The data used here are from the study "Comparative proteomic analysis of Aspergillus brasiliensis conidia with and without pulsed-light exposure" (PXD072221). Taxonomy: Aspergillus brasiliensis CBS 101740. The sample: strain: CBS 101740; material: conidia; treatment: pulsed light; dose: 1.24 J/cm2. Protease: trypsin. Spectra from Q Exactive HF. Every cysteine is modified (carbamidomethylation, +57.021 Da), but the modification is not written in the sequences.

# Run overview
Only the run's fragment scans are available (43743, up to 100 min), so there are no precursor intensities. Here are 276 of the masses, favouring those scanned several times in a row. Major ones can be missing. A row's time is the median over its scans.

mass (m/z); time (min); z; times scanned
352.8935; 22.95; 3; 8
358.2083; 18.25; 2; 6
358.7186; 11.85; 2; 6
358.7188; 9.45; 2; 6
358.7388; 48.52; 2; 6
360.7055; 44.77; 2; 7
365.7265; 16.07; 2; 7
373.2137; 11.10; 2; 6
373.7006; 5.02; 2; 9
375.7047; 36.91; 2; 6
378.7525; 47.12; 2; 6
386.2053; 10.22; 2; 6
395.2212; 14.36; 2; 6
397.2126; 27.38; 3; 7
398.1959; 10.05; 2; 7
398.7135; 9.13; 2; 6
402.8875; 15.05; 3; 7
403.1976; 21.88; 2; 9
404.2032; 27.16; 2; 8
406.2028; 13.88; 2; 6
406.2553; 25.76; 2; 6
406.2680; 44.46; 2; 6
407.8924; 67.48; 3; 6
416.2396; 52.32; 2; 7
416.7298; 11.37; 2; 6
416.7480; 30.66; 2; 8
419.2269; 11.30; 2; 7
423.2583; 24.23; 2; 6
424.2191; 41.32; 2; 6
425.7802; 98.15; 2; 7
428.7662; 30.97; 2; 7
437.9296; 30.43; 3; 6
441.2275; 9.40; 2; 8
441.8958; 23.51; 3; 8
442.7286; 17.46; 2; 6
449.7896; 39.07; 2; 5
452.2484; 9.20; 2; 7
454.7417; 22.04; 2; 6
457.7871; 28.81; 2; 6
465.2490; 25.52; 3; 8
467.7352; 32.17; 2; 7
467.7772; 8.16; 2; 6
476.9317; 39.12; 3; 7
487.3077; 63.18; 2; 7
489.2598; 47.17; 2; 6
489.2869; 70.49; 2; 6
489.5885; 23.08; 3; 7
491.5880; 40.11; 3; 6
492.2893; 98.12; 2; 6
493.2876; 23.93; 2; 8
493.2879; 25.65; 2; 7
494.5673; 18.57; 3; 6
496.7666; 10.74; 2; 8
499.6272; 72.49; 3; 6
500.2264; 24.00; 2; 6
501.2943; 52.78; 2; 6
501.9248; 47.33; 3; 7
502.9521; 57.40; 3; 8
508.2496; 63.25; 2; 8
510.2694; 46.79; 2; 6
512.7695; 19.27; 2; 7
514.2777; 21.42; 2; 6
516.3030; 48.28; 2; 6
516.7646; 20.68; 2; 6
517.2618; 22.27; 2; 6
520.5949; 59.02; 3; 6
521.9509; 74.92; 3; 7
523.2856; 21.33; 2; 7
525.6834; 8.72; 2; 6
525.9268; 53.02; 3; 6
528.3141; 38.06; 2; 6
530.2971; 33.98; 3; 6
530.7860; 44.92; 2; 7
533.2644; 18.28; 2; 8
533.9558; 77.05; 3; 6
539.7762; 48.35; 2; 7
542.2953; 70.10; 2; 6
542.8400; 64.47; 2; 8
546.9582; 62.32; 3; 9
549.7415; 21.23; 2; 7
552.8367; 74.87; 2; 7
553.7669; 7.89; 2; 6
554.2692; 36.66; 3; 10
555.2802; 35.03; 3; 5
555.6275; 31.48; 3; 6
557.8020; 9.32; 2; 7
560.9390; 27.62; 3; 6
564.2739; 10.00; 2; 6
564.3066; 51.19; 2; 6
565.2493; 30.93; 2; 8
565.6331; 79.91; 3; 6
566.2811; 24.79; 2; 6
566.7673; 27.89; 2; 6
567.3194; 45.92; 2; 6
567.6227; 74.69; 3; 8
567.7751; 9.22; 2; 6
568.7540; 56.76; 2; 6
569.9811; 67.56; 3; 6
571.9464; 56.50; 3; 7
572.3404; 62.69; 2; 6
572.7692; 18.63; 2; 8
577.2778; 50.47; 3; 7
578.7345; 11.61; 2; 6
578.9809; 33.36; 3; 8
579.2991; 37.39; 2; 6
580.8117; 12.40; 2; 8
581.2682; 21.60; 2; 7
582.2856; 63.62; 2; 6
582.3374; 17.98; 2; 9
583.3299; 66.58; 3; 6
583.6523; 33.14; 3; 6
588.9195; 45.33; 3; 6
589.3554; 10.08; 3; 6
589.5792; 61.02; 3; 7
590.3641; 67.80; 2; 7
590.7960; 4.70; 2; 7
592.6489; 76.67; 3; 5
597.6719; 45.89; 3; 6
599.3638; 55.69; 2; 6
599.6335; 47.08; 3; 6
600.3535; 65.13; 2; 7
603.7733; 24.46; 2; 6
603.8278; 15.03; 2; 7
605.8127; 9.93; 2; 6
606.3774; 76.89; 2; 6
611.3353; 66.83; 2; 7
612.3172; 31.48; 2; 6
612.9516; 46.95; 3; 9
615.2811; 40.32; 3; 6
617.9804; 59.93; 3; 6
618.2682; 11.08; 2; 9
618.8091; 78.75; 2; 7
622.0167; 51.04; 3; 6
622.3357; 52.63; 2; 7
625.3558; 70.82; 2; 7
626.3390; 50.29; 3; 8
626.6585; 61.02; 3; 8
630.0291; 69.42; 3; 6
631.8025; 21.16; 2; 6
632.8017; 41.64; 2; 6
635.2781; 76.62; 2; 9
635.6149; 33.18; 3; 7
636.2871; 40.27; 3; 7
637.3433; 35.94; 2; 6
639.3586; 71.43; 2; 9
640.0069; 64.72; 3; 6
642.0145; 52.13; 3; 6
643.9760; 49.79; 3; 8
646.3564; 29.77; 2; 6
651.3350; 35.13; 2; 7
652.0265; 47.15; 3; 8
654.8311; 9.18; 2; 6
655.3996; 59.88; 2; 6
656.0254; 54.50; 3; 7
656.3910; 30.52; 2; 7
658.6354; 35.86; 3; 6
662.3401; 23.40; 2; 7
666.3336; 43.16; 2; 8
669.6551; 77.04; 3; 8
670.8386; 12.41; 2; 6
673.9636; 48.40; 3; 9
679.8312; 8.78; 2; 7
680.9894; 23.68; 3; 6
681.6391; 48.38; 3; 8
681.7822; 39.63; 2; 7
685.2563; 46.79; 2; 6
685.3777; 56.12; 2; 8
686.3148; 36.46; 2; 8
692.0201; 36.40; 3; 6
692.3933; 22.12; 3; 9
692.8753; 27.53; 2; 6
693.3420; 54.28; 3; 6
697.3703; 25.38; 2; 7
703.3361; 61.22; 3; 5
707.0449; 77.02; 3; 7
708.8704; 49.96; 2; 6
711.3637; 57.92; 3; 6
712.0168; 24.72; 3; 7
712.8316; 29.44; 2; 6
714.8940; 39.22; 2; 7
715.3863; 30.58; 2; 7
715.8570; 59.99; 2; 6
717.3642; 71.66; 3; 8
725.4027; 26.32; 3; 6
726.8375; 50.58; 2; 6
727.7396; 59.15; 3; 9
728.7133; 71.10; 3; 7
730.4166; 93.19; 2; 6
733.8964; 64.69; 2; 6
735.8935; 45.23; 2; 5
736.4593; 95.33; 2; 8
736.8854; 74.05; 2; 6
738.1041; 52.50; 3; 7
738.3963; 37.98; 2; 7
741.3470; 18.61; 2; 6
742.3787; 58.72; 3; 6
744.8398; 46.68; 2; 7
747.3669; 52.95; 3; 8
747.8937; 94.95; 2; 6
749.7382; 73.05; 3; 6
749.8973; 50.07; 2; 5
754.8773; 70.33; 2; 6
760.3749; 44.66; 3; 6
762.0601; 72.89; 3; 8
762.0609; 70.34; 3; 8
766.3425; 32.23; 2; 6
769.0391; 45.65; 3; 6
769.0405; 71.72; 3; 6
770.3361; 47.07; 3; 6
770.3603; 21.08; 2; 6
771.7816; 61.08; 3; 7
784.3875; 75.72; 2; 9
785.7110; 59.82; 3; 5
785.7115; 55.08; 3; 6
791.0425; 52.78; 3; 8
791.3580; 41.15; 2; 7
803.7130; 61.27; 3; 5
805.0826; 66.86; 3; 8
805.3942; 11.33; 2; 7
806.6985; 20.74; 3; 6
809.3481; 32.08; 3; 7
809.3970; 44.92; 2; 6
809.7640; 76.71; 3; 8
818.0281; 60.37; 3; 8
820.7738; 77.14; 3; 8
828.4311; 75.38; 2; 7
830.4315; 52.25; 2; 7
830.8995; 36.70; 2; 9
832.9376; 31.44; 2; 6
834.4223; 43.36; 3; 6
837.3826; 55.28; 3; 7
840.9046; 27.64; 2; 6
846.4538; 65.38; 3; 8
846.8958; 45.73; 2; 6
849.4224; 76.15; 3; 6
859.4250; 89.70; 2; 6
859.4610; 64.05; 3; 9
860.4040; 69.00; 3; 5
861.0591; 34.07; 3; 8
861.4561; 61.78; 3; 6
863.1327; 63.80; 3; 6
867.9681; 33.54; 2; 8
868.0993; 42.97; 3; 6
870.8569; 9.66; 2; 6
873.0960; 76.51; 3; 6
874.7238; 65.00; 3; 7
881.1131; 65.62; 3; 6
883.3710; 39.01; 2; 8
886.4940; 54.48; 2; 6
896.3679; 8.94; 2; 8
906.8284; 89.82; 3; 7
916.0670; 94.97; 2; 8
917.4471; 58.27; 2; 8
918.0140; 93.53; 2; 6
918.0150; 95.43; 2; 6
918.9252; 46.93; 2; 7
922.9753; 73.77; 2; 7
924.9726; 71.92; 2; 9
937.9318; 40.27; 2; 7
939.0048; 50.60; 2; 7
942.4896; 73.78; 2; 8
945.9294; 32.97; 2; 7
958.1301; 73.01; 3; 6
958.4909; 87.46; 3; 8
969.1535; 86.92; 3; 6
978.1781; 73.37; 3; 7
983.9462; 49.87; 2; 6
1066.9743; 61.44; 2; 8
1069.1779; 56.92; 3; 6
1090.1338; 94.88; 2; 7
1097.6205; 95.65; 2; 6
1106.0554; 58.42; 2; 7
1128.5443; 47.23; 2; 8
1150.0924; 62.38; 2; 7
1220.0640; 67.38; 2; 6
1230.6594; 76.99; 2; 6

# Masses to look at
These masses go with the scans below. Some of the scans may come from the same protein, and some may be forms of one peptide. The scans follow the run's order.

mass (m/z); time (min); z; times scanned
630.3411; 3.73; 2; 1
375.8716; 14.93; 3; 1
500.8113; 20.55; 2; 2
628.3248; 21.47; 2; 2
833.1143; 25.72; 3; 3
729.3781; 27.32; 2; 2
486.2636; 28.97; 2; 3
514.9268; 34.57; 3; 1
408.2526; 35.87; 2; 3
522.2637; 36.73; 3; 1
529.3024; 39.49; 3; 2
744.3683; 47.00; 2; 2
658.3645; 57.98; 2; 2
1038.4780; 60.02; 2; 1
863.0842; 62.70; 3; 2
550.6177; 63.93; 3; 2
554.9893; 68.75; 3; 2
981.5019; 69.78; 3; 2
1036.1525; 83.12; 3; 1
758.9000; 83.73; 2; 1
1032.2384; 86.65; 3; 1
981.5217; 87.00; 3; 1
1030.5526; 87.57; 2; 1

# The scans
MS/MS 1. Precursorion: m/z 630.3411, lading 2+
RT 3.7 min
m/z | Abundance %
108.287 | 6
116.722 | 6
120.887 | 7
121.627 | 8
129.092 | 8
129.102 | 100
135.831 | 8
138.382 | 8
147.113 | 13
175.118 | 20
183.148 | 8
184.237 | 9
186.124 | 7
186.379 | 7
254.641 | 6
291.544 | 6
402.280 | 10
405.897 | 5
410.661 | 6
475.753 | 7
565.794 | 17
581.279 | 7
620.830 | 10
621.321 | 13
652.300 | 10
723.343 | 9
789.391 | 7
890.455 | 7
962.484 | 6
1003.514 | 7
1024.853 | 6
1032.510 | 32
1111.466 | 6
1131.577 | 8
Peptide call: KVAATAAHEAYK
Match probability: 0.90
Protein: 14-3-3 domain-containing protein (ASPBRDRAFT_197436, A0A1L9UGE7)
Explained peaks: 129.10 (y1-H2O); 1032.51 (y10); 147.11 (y1); 1131.58 (y11); 475.75 (b10++); 789.39 (y7)

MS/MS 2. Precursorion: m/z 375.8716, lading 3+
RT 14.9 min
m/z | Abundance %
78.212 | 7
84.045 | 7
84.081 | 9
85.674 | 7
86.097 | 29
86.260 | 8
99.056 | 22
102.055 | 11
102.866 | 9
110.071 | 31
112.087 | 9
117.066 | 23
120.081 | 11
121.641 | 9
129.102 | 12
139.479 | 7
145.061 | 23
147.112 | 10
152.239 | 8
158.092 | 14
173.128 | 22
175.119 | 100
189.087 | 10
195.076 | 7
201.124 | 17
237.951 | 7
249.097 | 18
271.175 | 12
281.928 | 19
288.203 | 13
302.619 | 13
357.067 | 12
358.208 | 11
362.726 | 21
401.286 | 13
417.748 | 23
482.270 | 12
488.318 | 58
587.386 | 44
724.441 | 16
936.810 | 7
Peptide call: GSEQHVSIIR
Match probability: 0.99
Protein: 14-3-3 domain-containing protein (ASPBRDRAFT_197436, A0A1L9UGE7)
Explained peaks: 175.12 (y1); 488.32 (y4); 587.39 (y5); 110.07 (imm H); 86.10 (imm L/I); 145.06 (b2); 417.75 (y7-H2O++); 117.07 (a2); 173.13 (internal SI-CO); 362.73 (y6++); 201.12 (internal SI); 724.44 (y6); 158.09 (y1-NH3); 288.20 (y2); 401.29 (y3); 271.18 (y2-NH3); 482.27 (y8-H2O++); 102.06 (imm E); 112.09 (imm R-NH3); 84.05 (imm E-H2O)

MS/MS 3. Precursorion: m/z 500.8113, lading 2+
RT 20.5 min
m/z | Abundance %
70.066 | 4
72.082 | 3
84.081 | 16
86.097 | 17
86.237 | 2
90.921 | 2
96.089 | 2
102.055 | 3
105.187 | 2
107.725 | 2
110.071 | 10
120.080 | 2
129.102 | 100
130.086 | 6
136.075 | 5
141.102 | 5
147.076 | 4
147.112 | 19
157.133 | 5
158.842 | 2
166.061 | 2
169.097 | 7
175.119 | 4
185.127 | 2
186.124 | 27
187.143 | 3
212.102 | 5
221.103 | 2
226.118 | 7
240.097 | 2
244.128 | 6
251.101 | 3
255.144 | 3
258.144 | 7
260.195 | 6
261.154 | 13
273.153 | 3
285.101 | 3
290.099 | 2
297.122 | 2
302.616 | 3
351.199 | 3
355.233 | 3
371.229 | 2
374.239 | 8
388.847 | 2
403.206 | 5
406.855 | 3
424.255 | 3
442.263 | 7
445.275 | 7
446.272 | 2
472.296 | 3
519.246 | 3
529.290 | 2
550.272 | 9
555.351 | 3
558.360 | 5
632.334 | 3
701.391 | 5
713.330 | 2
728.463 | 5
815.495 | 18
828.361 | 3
Peptide call: GKSGLLALNK
Match probability: 0.99
Protein: ATP citrate synthase (ASPBRDRAFT_113999, A0A1L9V0K1)
Explained peaks: 129.10 (y1-H2O); 186.12 (b2); 147.11 (y1); 815.50 (y8); 86.10 (imm L/I); 84.08 (imm K-NH3); 261.15 (y2); 374.24 (y3); 169.10 (b2-NH3); 258.14 (internal SGL); 445.28 (y4); 130.09 (y1-NH3); 244.13 (y2-NH3); 728.46 (y7); 558.36 (y5); 255.14 (b3-H2O); 355.23 (internal GLLA); 472.30 (y9++); 273.15 (b3); 371.23 (internal SGLL)

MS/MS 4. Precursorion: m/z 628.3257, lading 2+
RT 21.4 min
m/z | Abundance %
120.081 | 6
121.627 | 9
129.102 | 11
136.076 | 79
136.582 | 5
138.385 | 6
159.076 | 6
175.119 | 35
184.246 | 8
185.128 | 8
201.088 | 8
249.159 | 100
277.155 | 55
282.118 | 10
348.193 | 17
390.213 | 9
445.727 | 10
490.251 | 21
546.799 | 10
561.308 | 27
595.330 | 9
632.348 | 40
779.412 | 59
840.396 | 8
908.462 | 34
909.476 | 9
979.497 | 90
Peptide call: YLAEFASGNKR
Match probability: 0.99
Protein: 14-3-3 domain-containing protein (ASPBRDRAFT_197436, A0A1L9UGE7)
Explained peaks: 249.16 (a2); 979.50 (y9); 136.08 (imm Y); 779.41 (y7); 277.16 (b2); 632.35 (y6); 175.12 (y1); 908.46 (y8); 561.31 (y5); 490.25 (y9++); 348.19 (b3); 546.80 (y10++); 445.73 (y8-H2O++); 390.21 (y7++); 185.13 (internal LA); 201.09 (internal AE); 120.08 (imm F); 159.08 (internal AS)

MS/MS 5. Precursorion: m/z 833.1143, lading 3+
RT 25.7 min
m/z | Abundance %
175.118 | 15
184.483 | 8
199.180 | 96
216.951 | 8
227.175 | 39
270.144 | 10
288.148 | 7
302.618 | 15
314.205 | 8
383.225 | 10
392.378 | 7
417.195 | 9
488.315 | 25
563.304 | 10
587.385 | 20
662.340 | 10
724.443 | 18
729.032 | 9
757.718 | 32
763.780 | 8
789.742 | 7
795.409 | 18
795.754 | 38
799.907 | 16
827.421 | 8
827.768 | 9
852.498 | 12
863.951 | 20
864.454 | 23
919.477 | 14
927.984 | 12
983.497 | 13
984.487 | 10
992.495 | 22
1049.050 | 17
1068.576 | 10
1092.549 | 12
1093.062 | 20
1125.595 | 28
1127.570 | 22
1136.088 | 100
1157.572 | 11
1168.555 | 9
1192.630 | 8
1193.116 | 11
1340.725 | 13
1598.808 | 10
Compared with scan 2, this peptide measures about 1371.73 Da heavier. Recurring here: scan 2's y1, y4, y5 and y6.
Peptide call: IISSIEQKEESKGSEQHVSIIR
Match probability: 0.99
Protein: 14-3-3 domain-containing protein (ASPBRDRAFT_197436, A0A1L9UGE7)
Explained peaks: 1136.09 (y20++); 199.18 (a2); 227.18 (b2); 757.72 (y20+++); 1125.60 (y10); 488.32 (y4); 864.45 (y15++ isotope); 992.50 (y17++); 1127.57 (y20-NH3++); 587.39 (y5); 863.95 (y15++); 724.44 (y6); 1049.05 (y18++); 799.91 (y14++); 175.12 (y1); 919.48 (y16-NH3++); 1340.73 (y12); 983.50 (y17-H2O++); 1092.55 (y19++); 852.50 (y7); 927.98 (y16++); 563.30 (y10++); 383.23 (b4-H2O); 1068.58 (y9); 1598.81 (y14); 417.20 (internal SSIE); 314.21 (b3); 1192.63 (y21++)

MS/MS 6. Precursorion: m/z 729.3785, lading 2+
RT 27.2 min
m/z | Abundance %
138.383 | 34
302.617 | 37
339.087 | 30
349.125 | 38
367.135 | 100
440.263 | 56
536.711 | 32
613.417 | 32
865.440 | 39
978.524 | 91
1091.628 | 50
Peptide call: NDHILVNPDAPPR
Match probability: 0.90
Protein: PH domain-containing protein (ASPBRDRAFT_114250, A0A1L9V1A6)
Explained peaks: 367.14 (b3); 978.52 (y9); 440.26 (y4); 1091.63 (y10); 865.44 (y8); 349.13 (b3-H2O)

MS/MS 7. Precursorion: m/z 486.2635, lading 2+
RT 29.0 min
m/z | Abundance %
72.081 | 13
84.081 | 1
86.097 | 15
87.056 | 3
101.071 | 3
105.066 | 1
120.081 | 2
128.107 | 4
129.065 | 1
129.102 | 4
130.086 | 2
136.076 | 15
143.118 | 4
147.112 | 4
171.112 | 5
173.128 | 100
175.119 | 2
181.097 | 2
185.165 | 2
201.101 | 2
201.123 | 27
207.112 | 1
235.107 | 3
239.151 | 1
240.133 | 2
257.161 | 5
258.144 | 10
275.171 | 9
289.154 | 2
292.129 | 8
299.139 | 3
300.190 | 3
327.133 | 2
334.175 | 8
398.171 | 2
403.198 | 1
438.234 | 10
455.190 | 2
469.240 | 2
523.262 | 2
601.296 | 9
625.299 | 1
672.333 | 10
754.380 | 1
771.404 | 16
Peptide call: SIVAYYQK
Match probability: 0.99
Protein: 40S ribosomal protein S16 (ASPBRDRAFT_144840, A0A1L9UX61)
Explained peaks: 173.13 (a2); 201.12 (b2); 771.40 (y6); 136.08 (imm Y); 86.10 (imm L/I); 72.08 (imm V); 672.33 (y5); 258.14 (y2-NH3); 438.23 (y3); 275.17 (y2); 601.30 (y4); 292.13 (internal YQ); 334.18 (internal VAY); 171.11 (internal VA); 257.16 (y2-H2O); 129.10 (y1-H2O); 147.11 (y1); 143.12 (internal VA-CO); 300.19 (b3); 101.07 (imm Q); 235.11 (internal AY); 299.14 (internal YY-CO); 398.17 (internal AYY); 130.09 (y1-NH3); 455.19 (internal YYQ); 327.13 (internal YY); 84.08 (imm K-NH3); 207.11 (internal AY-CO); 754.38 (y6-NH3)

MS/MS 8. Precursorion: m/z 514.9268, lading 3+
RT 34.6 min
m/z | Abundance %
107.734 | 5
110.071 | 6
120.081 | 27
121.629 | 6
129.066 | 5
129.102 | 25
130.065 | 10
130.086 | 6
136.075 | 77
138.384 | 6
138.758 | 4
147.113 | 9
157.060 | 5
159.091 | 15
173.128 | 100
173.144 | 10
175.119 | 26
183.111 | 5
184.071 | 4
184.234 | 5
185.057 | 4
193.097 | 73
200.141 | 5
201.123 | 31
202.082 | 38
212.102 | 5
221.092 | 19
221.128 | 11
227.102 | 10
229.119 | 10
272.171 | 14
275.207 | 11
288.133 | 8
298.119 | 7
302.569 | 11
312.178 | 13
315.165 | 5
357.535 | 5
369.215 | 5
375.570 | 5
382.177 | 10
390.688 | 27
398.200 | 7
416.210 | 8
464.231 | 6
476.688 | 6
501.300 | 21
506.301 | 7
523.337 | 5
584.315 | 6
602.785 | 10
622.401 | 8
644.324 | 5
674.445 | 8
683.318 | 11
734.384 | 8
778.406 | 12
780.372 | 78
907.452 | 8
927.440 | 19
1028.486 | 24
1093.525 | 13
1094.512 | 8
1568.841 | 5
Peptide call: SLSNITFPNQEHR
Match probability: 0.99
Protein: PH domain-containing protein (ASPBRDRAFT_114250, A0A1L9V1A6)
Explained peaks: 173.13 (a2); 780.37 (y6); 201.12 (b2); 120.08 (imm F); 390.69 (y6++); 175.12 (y1); 1028.49 (y8); 927.44 (y7); 312.18 (y2); 683.32 (y5); 382.18 (y6-NH3++); 416.21 (internal SNIT); 464.23 (y7++); 110.07 (imm H); 315.17 (internal LSN); 183.11 (b2-H2O)

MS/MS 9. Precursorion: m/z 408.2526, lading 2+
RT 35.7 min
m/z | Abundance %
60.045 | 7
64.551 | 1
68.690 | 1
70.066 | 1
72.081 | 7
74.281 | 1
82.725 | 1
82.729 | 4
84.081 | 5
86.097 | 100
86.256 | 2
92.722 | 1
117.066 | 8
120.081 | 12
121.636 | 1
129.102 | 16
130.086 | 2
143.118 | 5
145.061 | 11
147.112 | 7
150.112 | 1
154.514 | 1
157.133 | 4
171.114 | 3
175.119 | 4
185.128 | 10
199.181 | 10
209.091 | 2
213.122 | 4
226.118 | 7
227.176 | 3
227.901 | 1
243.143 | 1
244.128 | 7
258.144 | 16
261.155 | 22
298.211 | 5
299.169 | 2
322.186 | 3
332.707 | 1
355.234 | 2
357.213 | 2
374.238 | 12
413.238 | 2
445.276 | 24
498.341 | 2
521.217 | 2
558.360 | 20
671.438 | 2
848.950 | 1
Compared with scan 3, the neutral mass is about 185.12 Da lighter. The peaks in common include that scan's y1, y2, y3, y4 and y5.
Peptide call: SGLLALNK
Match probability: 0.99
Protein: ATP citrate synthase (ASPBRDRAFT_113999, A0A1L9V0K1)
Explained peaks: 86.10 (imm L/I); 445.28 (y4); 261.16 (y2); 558.36 (y5); 258.14 (b3); 129.10 (y1-H2O); 374.24 (y3); 145.06 (b2); 185.13 (internal LA); 199.18 (internal LL-CO); 117.07 (a2); 60.05 (a1); 147.11 (y1); 244.13 (y2-NH3); 84.08 (imm K-NH3); 143.12 (internal GL-CO); 298.21 (internal LLA); 157.13 (internal LA-CO); 227.18 (internal LL); 171.11 (internal GL); 355.23 (internal GLLA); 299.17 (internal ALN); 130.09 (y1-NH3); 357.21 (y3-NH3); 671.44 (y6); 243.14 (y2-H2O)

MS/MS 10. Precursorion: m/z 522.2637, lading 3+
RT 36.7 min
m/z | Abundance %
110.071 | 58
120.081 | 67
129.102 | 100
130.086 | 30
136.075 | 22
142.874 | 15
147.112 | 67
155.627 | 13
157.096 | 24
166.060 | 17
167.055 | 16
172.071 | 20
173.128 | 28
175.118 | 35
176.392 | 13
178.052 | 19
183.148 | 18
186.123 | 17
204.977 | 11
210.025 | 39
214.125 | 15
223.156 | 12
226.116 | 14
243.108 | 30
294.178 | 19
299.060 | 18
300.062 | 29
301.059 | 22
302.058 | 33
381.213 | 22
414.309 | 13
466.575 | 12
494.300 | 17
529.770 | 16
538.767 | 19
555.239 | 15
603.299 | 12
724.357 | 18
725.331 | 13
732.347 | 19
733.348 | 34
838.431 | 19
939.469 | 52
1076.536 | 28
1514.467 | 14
Peptide call: VGNAFHTNTELSFK
Match probability: 0.99
Protein: PH domain-containing protein (ASPBRDRAFT_114250, A0A1L9V1A6)
Explained peaks: 129.10 (a2); 147.11 (y1); 120.08 (imm F); 110.07 (imm H); 939.47 (y8); 733.35 (y13++); 130.09 (y1-NH3); 243.11 (internal GNA); 1076.54 (y9); 157.10 (b2); 381.21 (y3); 172.07 (internal GN); 838.43 (y7); 538.77 (y9++); 294.18 (y2); 724.36 (y13-H2O++); 494.30 (y4); 529.77 (y9-H2O++); 603.30 (y10-H2O++)

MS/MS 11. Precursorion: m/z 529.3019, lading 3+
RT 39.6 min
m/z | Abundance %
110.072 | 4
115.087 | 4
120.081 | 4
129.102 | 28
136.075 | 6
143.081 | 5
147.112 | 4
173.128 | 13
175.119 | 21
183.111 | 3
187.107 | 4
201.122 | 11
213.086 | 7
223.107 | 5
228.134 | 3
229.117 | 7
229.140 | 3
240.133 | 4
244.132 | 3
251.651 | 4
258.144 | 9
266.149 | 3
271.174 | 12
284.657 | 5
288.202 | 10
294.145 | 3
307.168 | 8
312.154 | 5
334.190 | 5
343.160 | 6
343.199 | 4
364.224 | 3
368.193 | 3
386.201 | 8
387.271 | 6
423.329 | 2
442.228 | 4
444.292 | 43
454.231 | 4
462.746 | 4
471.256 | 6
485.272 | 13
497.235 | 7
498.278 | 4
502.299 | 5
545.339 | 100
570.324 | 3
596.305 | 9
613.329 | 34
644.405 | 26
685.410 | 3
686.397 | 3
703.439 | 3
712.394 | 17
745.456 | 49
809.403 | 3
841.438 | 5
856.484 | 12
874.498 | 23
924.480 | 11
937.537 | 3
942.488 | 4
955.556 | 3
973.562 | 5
Peptide call: AAKDVQVETVTGVLR
Match probability: 0.99
Protein: ATP citrate synthase (ASPBRDRAFT_113999, A0A1L9V0K1)
Explained peaks: 545.34 (y5); 745.46 (y7); 444.29 (y4); 613.33 (b6); 644.41 (y6); 874.50 (y8); 175.12 (y1); 712.39 (b7); 485.27 (b5); 173.13 (internal TV-CO); 856.48 (y8-H2O); 271.17 (b3); 924.48 (b9-H2O); 201.12 (internal TV); 288.20 (y2); 596.31 (b6-NH3); 258.14 (internal VTG); 307.17 (b6++); 386.20 (b4); 229.12 (internal VE); 471.26 (internal KDVQ); 343.16 (internal DVQ); 387.27 (y3); 841.44 (b8); 973.56 (y9); 143.08 (b2); 942.49 (b9); 115.09 (a2); 240.13 (internal VTG-H2O); 343.20 (internal KDV); 462.75 (b9-H2O++); 442.23 (internal DVQV); 955.56 (y9-H2O); 368.19 (b4-H2O); 228.13 (internal VQ); 364.22 (y7-H2O++); 183.11 (internal TV-H2O)

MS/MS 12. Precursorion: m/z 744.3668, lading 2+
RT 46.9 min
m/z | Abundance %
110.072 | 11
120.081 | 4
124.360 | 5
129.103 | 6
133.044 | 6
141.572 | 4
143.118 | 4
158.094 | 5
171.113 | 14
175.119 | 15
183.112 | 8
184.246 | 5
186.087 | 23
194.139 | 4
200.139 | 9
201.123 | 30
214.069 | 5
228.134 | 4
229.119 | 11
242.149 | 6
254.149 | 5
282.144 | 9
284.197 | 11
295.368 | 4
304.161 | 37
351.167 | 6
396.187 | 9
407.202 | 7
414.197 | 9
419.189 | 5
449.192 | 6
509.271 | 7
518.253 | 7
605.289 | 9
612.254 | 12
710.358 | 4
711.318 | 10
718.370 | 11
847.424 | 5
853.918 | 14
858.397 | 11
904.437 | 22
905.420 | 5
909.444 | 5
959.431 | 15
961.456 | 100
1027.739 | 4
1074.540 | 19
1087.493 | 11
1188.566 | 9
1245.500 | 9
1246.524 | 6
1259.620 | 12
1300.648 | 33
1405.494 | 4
Peptide call: EVANIGGELSVDER
Match probability: 0.90
Protein: 14-3-3 domain-containing protein (ASPBRDRAFT_197436, A0A1L9UGE7)
Explained peaks: 961.46 (y9); 304.16 (y2); 201.12 (a2); 186.09 (internal AN); 904.44 (y8); 1074.54 (y10); 175.12 (y1); 171.11 (internal VA); 1259.62 (y12); 718.37 (y6); 229.12 (b2); 396.19 (b4-H2O); 605.29 (y5); 200.14 (internal NI-CO); 282.14 (b3-H2O); 414.20 (b4); 518.25 (y4); 509.27 (b5-H2O); 419.19 (y3); 158.09 (y1-NH3); 143.12 (internal VA-CO); 228.13 (internal NI)

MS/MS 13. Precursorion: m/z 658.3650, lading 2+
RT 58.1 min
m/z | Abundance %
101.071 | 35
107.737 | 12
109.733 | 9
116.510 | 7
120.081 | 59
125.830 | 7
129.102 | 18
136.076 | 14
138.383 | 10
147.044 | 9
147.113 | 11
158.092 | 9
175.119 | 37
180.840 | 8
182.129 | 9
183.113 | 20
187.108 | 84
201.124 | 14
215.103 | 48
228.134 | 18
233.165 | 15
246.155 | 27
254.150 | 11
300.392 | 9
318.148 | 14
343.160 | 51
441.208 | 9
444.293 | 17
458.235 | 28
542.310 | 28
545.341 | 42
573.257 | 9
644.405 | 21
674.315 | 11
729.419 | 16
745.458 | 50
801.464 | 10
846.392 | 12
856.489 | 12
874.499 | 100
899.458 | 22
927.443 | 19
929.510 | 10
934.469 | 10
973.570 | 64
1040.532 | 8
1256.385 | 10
Compared with scan 11, this peptide measures about 270.17 Da lighter. Shared peaks include scan 11's y1, y4, y5, y6, y7, y8 and y9. Moved by the same mass: scan 11's b5 to 215.10 (b2 here), b6 to 343.16 (b3 here).
Peptide call: DVQVETVTGVLR
Match probability: 0.99
Protein: ATP citrate synthase (ASPBRDRAFT_113999, A0A1L9V0K1)
Explained peaks: 874.50 (y8); 187.11 (a2); 973.57 (y9); 343.16 (b3); 745.46 (y7); 215.10 (b2); 545.34 (y5); 175.12 (y1); 101.07 (imm Q); 542.31 (y10-H2O++); 644.41 (y6); 183.11 (internal TV-H2O); 228.13 (internal VQ); 444.29 (y4); 201.12 (internal TV); 856.49 (y8-H2O); 158.09 (y1-NH3)
Another precursor seems to contribute: ANNVKGDDILFLTDPDAR, charge 3, m/z 658.67; its peaks: 246.16 (y2); 458.24 (y4); 674.32 (y6); 934.47 (y8); 1040.53 (b10)

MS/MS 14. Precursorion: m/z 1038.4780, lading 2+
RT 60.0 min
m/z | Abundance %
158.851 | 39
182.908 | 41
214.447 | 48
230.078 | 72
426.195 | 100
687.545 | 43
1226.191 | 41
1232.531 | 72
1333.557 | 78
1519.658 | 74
Peptide call: DNLTLWTSSDGNEAEGAAPK
Match probability: 0.60
Protein: 14-3-3 domain-containing protein (ASPBRDRAFT_197436, A0A1L9UGE7), if the peptide is right
Explained peaks: 426.20 (b4-H2O); 1519.66 (y15); 1232.53 (y13); 230.08 (b2)

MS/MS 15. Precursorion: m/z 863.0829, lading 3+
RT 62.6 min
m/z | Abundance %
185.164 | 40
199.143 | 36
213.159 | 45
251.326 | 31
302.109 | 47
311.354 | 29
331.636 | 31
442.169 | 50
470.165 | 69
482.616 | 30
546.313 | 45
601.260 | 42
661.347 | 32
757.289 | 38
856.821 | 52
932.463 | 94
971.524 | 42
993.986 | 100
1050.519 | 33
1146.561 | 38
Peptide call: EGDWILFTHEGGVDVGDVDAKAEK
Match probability: 0.60
Protein: ATP citrate synthase (ASPBRDRAFT_113999, A0A1L9V0K1), if the peptide is right
Explained peaks: 993.99 (y19++); 932.46 (y9); 470.17 (b4-H2O); 601.26 (b5); 1146.56 (y11); 1050.52 (y20++); 661.35 (y6)

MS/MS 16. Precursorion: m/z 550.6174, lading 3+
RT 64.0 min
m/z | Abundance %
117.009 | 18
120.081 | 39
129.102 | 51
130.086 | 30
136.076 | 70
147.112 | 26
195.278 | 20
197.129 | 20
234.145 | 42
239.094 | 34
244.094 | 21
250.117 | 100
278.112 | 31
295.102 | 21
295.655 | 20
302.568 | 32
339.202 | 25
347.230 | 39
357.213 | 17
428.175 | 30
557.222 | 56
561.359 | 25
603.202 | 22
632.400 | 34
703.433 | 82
Peptide call: NYPSNEEIAATLLSK
Match probability: 0.99
Protein: ATP citrate synthase (ASPBRDRAFT_113999, A0A1L9V0K1)
Explained peaks: 250.12 (a2); 703.43 (y7); 136.08 (imm Y); 557.22 (internal PSNEE); 129.10 (y1-H2O); 234.15 (y2); 347.23 (y3); 632.40 (y6); 278.11 (b2); 428.18 (internal PSNE); 130.09 (y1-NH3); 147.11 (y1); 561.36 (y5); 244.09 (internal NE); 357.21 (internal IAAT)

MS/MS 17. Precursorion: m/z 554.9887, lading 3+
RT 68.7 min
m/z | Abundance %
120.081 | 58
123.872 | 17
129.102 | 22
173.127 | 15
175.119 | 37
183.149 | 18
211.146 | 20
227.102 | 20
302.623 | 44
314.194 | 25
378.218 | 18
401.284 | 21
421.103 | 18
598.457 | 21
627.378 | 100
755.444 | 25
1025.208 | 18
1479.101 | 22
Peptide call: VNGQPLSLVQPEILR
Match probability: 0.90
Protein: 40S ribosomal protein S16 (ASPBRDRAFT_144840, A0A1L9UX61)
Explained peaks: 627.38 (y5); 175.12 (y1); 755.44 (y6); 314.19 (y5++); 401.28 (y3); 227.10 (internal PE); 378.22 (y6++)

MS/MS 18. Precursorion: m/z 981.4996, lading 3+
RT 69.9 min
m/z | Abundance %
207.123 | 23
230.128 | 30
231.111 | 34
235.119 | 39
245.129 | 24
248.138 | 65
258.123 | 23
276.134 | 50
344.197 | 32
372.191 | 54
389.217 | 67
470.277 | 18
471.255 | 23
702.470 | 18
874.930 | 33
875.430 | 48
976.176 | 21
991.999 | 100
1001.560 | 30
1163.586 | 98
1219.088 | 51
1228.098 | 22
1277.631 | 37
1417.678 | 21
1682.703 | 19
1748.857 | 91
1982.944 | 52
Peptide call: QFLVEPFVPHPQETEYYINIHSVR
Match probability: 0.90
Protein: ATP citrate synthase (ASPBRDRAFT_113999, A0A1L9V0K1)
Explained peaks: 992.00 (y16++); 1163.59 (y19++); 1748.86 (y14); 389.22 (b3); 248.14 (a2); 372.19 (b3-NH3); 1982.94 (y16); 1219.09 (y20-H2O++); 276.13 (b2); 875.43 (y14++ isotope); 235.12 (internal PH); 1277.63 (y21++); 874.93 (y14++); 344.20 (y3-NH3); 1001.56 (y8); 245.13 (internal PF); 207.12 (internal PH-CO); 258.12 (b2-H2O); 471.26 (b4-NH3); 1228.10 (y20++); 470.28 (b4-H2O)

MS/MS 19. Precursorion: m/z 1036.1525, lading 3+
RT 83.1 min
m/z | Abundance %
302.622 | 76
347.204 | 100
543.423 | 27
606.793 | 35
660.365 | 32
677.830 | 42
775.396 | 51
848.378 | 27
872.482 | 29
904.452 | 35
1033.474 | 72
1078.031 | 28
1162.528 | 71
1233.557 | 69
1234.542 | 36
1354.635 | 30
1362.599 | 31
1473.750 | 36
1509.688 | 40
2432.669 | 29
Peptide call: not identified

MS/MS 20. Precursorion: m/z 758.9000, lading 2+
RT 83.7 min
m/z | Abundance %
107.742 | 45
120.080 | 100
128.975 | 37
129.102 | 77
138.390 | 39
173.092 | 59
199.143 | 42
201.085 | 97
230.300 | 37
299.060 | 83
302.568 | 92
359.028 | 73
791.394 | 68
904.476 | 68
Peptide call: AELDALLAMEELAK
Match probability: 0.60
Protein: Small COPII coat GTPase SAR1 (ASPBRDRAFT_120567, A0A1L9UTL6), if the peptide is right
Explained peaks: 201.09 (b2); 129.10 (y1-H2O); 791.39 (y7); 904.48 (y8); 173.09 (a2)

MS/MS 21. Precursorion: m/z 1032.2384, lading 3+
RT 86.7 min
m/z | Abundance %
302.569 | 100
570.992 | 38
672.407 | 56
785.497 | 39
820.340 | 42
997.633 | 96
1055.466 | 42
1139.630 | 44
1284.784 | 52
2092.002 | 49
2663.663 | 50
Peptide call: ILVDLAQQQDKEVGDGTTSVVLIAAELLR
Match probability: 0.60
Protein: T-complex protein 1 subunit alpha (ASPBRDRAFT_200508, A0A1L9U5E9), if the peptide is right
Explained peaks: 997.63 (y9); 672.41 (y6); 1284.78 (y12); 785.50 (y7)

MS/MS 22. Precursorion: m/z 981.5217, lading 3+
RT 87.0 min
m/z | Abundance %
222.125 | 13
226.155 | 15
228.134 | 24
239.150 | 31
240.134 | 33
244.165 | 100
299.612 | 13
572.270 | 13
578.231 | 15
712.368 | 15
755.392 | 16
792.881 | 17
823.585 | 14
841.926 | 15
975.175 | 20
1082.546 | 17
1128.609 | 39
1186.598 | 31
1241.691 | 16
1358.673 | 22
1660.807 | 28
Peptide call: QKIETELEKVCQDVLDVLDESLIPK via the M+1 peak
Match probability: 0.60
Protein: 14-3-3 domain-containing protein (ASPBRDRAFT_197436, A0A1L9UGE7), if the peptide is right
Explained peaks: 244.17 (y2); 1128.61 (y10); 240.13 (b2-NH3); 239.15 (b2-H2O); 1358.67 (b11); 975.18 (prec-H2O+++); 792.88 (b13-NH3++); 1241.69 (y11); 226.16 (y2-H2O); 841.93 (b14-H2O++)

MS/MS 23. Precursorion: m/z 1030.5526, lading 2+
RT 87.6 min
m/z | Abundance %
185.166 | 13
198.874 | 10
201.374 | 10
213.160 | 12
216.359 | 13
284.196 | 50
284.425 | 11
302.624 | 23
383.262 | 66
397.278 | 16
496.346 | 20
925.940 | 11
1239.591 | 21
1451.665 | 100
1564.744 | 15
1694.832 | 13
Peptide call: GIIVIIPDAFGWEFVNNR
Match probability: 0.90
Protein: Dienelactone hydrolase domain-containing protein (ASPBRDRAFT_154184, A0A1L9UHM3)
Explained peaks: 1451.67 (y12); 383.26 (b4); 284.20 (b3); 1239.59 (y10); 496.35 (b5); 1564.74 (y13); 185.17 (internal IV-CO); 213.16 (internal IV)

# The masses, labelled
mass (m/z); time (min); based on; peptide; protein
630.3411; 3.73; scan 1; KVAATAAHEAYK; 14-3-3 domain-containing protein (A0A1L9UGE7)
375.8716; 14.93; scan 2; GSEQHVSIIR; 14-3-3 domain-containing protein (A0A1L9UGE7)
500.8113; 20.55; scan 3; GKSGLLALNK; ATP citrate synthase (A0A1L9V0K1)
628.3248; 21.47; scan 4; YLAEFASGNKR; 14-3-3 domain-containing protein (A0A1L9UGE7)
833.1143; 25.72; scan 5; IISSIEQKEESKGSEQHVSIIR; 14-3-3 domain-containing protein (A0A1L9UGE7)
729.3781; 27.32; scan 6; NDHILVNPDAPPR; PH domain-containing protein (A0A1L9V1A6)
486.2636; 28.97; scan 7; SIVAYYQK; 40S ribosomal protein S16 (A0A1L9UX61)
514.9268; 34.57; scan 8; SLSNITFPNQEHR; PH domain-containing protein (A0A1L9V1A6)
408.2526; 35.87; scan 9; SGLLALNK; ATP citrate synthase (A0A1L9V0K1)
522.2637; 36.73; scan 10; VGNAFHTNTELSFK; PH domain-containing protein (A0A1L9V1A6)
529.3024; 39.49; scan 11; AAKDVQVETVTGVLR; ATP citrate synthase (A0A1L9V0K1)
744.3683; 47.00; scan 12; EVANIGGELSVDER; 14-3-3 domain-containing protein (A0A1L9UGE7)
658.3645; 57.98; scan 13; DVQVETVTGVLR; ATP citrate synthase (A0A1L9V0K1)
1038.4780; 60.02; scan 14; DNLTLWTSSDGNEAEGAAPK (uncertain); 14-3-3 domain-containing protein (A0A1L9UGE7), if the peptide is right
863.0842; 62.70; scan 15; EGDWILFTHEGGVDVGDVDAKAEK (uncertain); ATP citrate synthase (A0A1L9V0K1), if the peptide is right
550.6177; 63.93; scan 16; NYPSNEEIAATLLSK; ATP citrate synthase (A0A1L9V0K1)
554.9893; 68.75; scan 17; VNGQPLSLVQPEILR; 40S ribosomal protein S16 (A0A1L9UX61)
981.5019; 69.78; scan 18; QFLVEPFVPHPQETEYYINIHSVR; ATP citrate synthase (A0A1L9V0K1)
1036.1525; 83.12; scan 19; unknown; -
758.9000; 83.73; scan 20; AELDALLAMEELAK (uncertain); Small COPII coat GTPase SAR1 (A0A1L9UTL6), if the peptide is right
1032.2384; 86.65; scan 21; ILVDLAQQQDKEVGDGTTSVVLIAAELLR (uncertain); T-complex protein 1 subunit alpha (A0A1L9U5E9), if the peptide is right
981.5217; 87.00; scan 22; QKIETELEKVCQDVLDVLDESLIPK via the M+1 peak (uncertain); 14-3-3 domain-containing protein (A0A1L9UGE7), if the peptide is right
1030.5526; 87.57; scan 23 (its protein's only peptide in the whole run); GIIVIIPDAFGWEFVNNR; Dienelactone hydrolase domain-containing protein (A0A1L9UHM3) (rests on one peptide)

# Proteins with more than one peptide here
- Scans 1, 2, 4, 5 and 12: 5 peptides of 14-3-3 domain-containing protein (ASPBRDRAFT_197436, A0A1L9UGE7). These scans cover residues 58-71, 91-112 and 160-182 of its 300 residues. Scans 14 and 22 may belong here too.
- Scans 3, 9, 11, 13, 16 and 18: 6 peptides of ATP citrate synthase (ASPBRDRAFT_113999, A0A1L9V0K1). These scans cover residues 86-95, 108-146 and 179-193 of its 485 residues. Scan 15 may belong here too.
- Scans 6, 8 and 10: 3 peptides of PH domain-containing protein (ASPBRDRAFT_114250, A0A1L9V1A6). These scans cover residues 302-327 and 407-420 of its 521 residues.
- Scans 7 and 17: 2 peptides of 40S ribosomal protein S16 (ASPBRDRAFT_144840, A0A1L9UX61). These scans cover residues 31-45 and 88-95 of its 143 residues.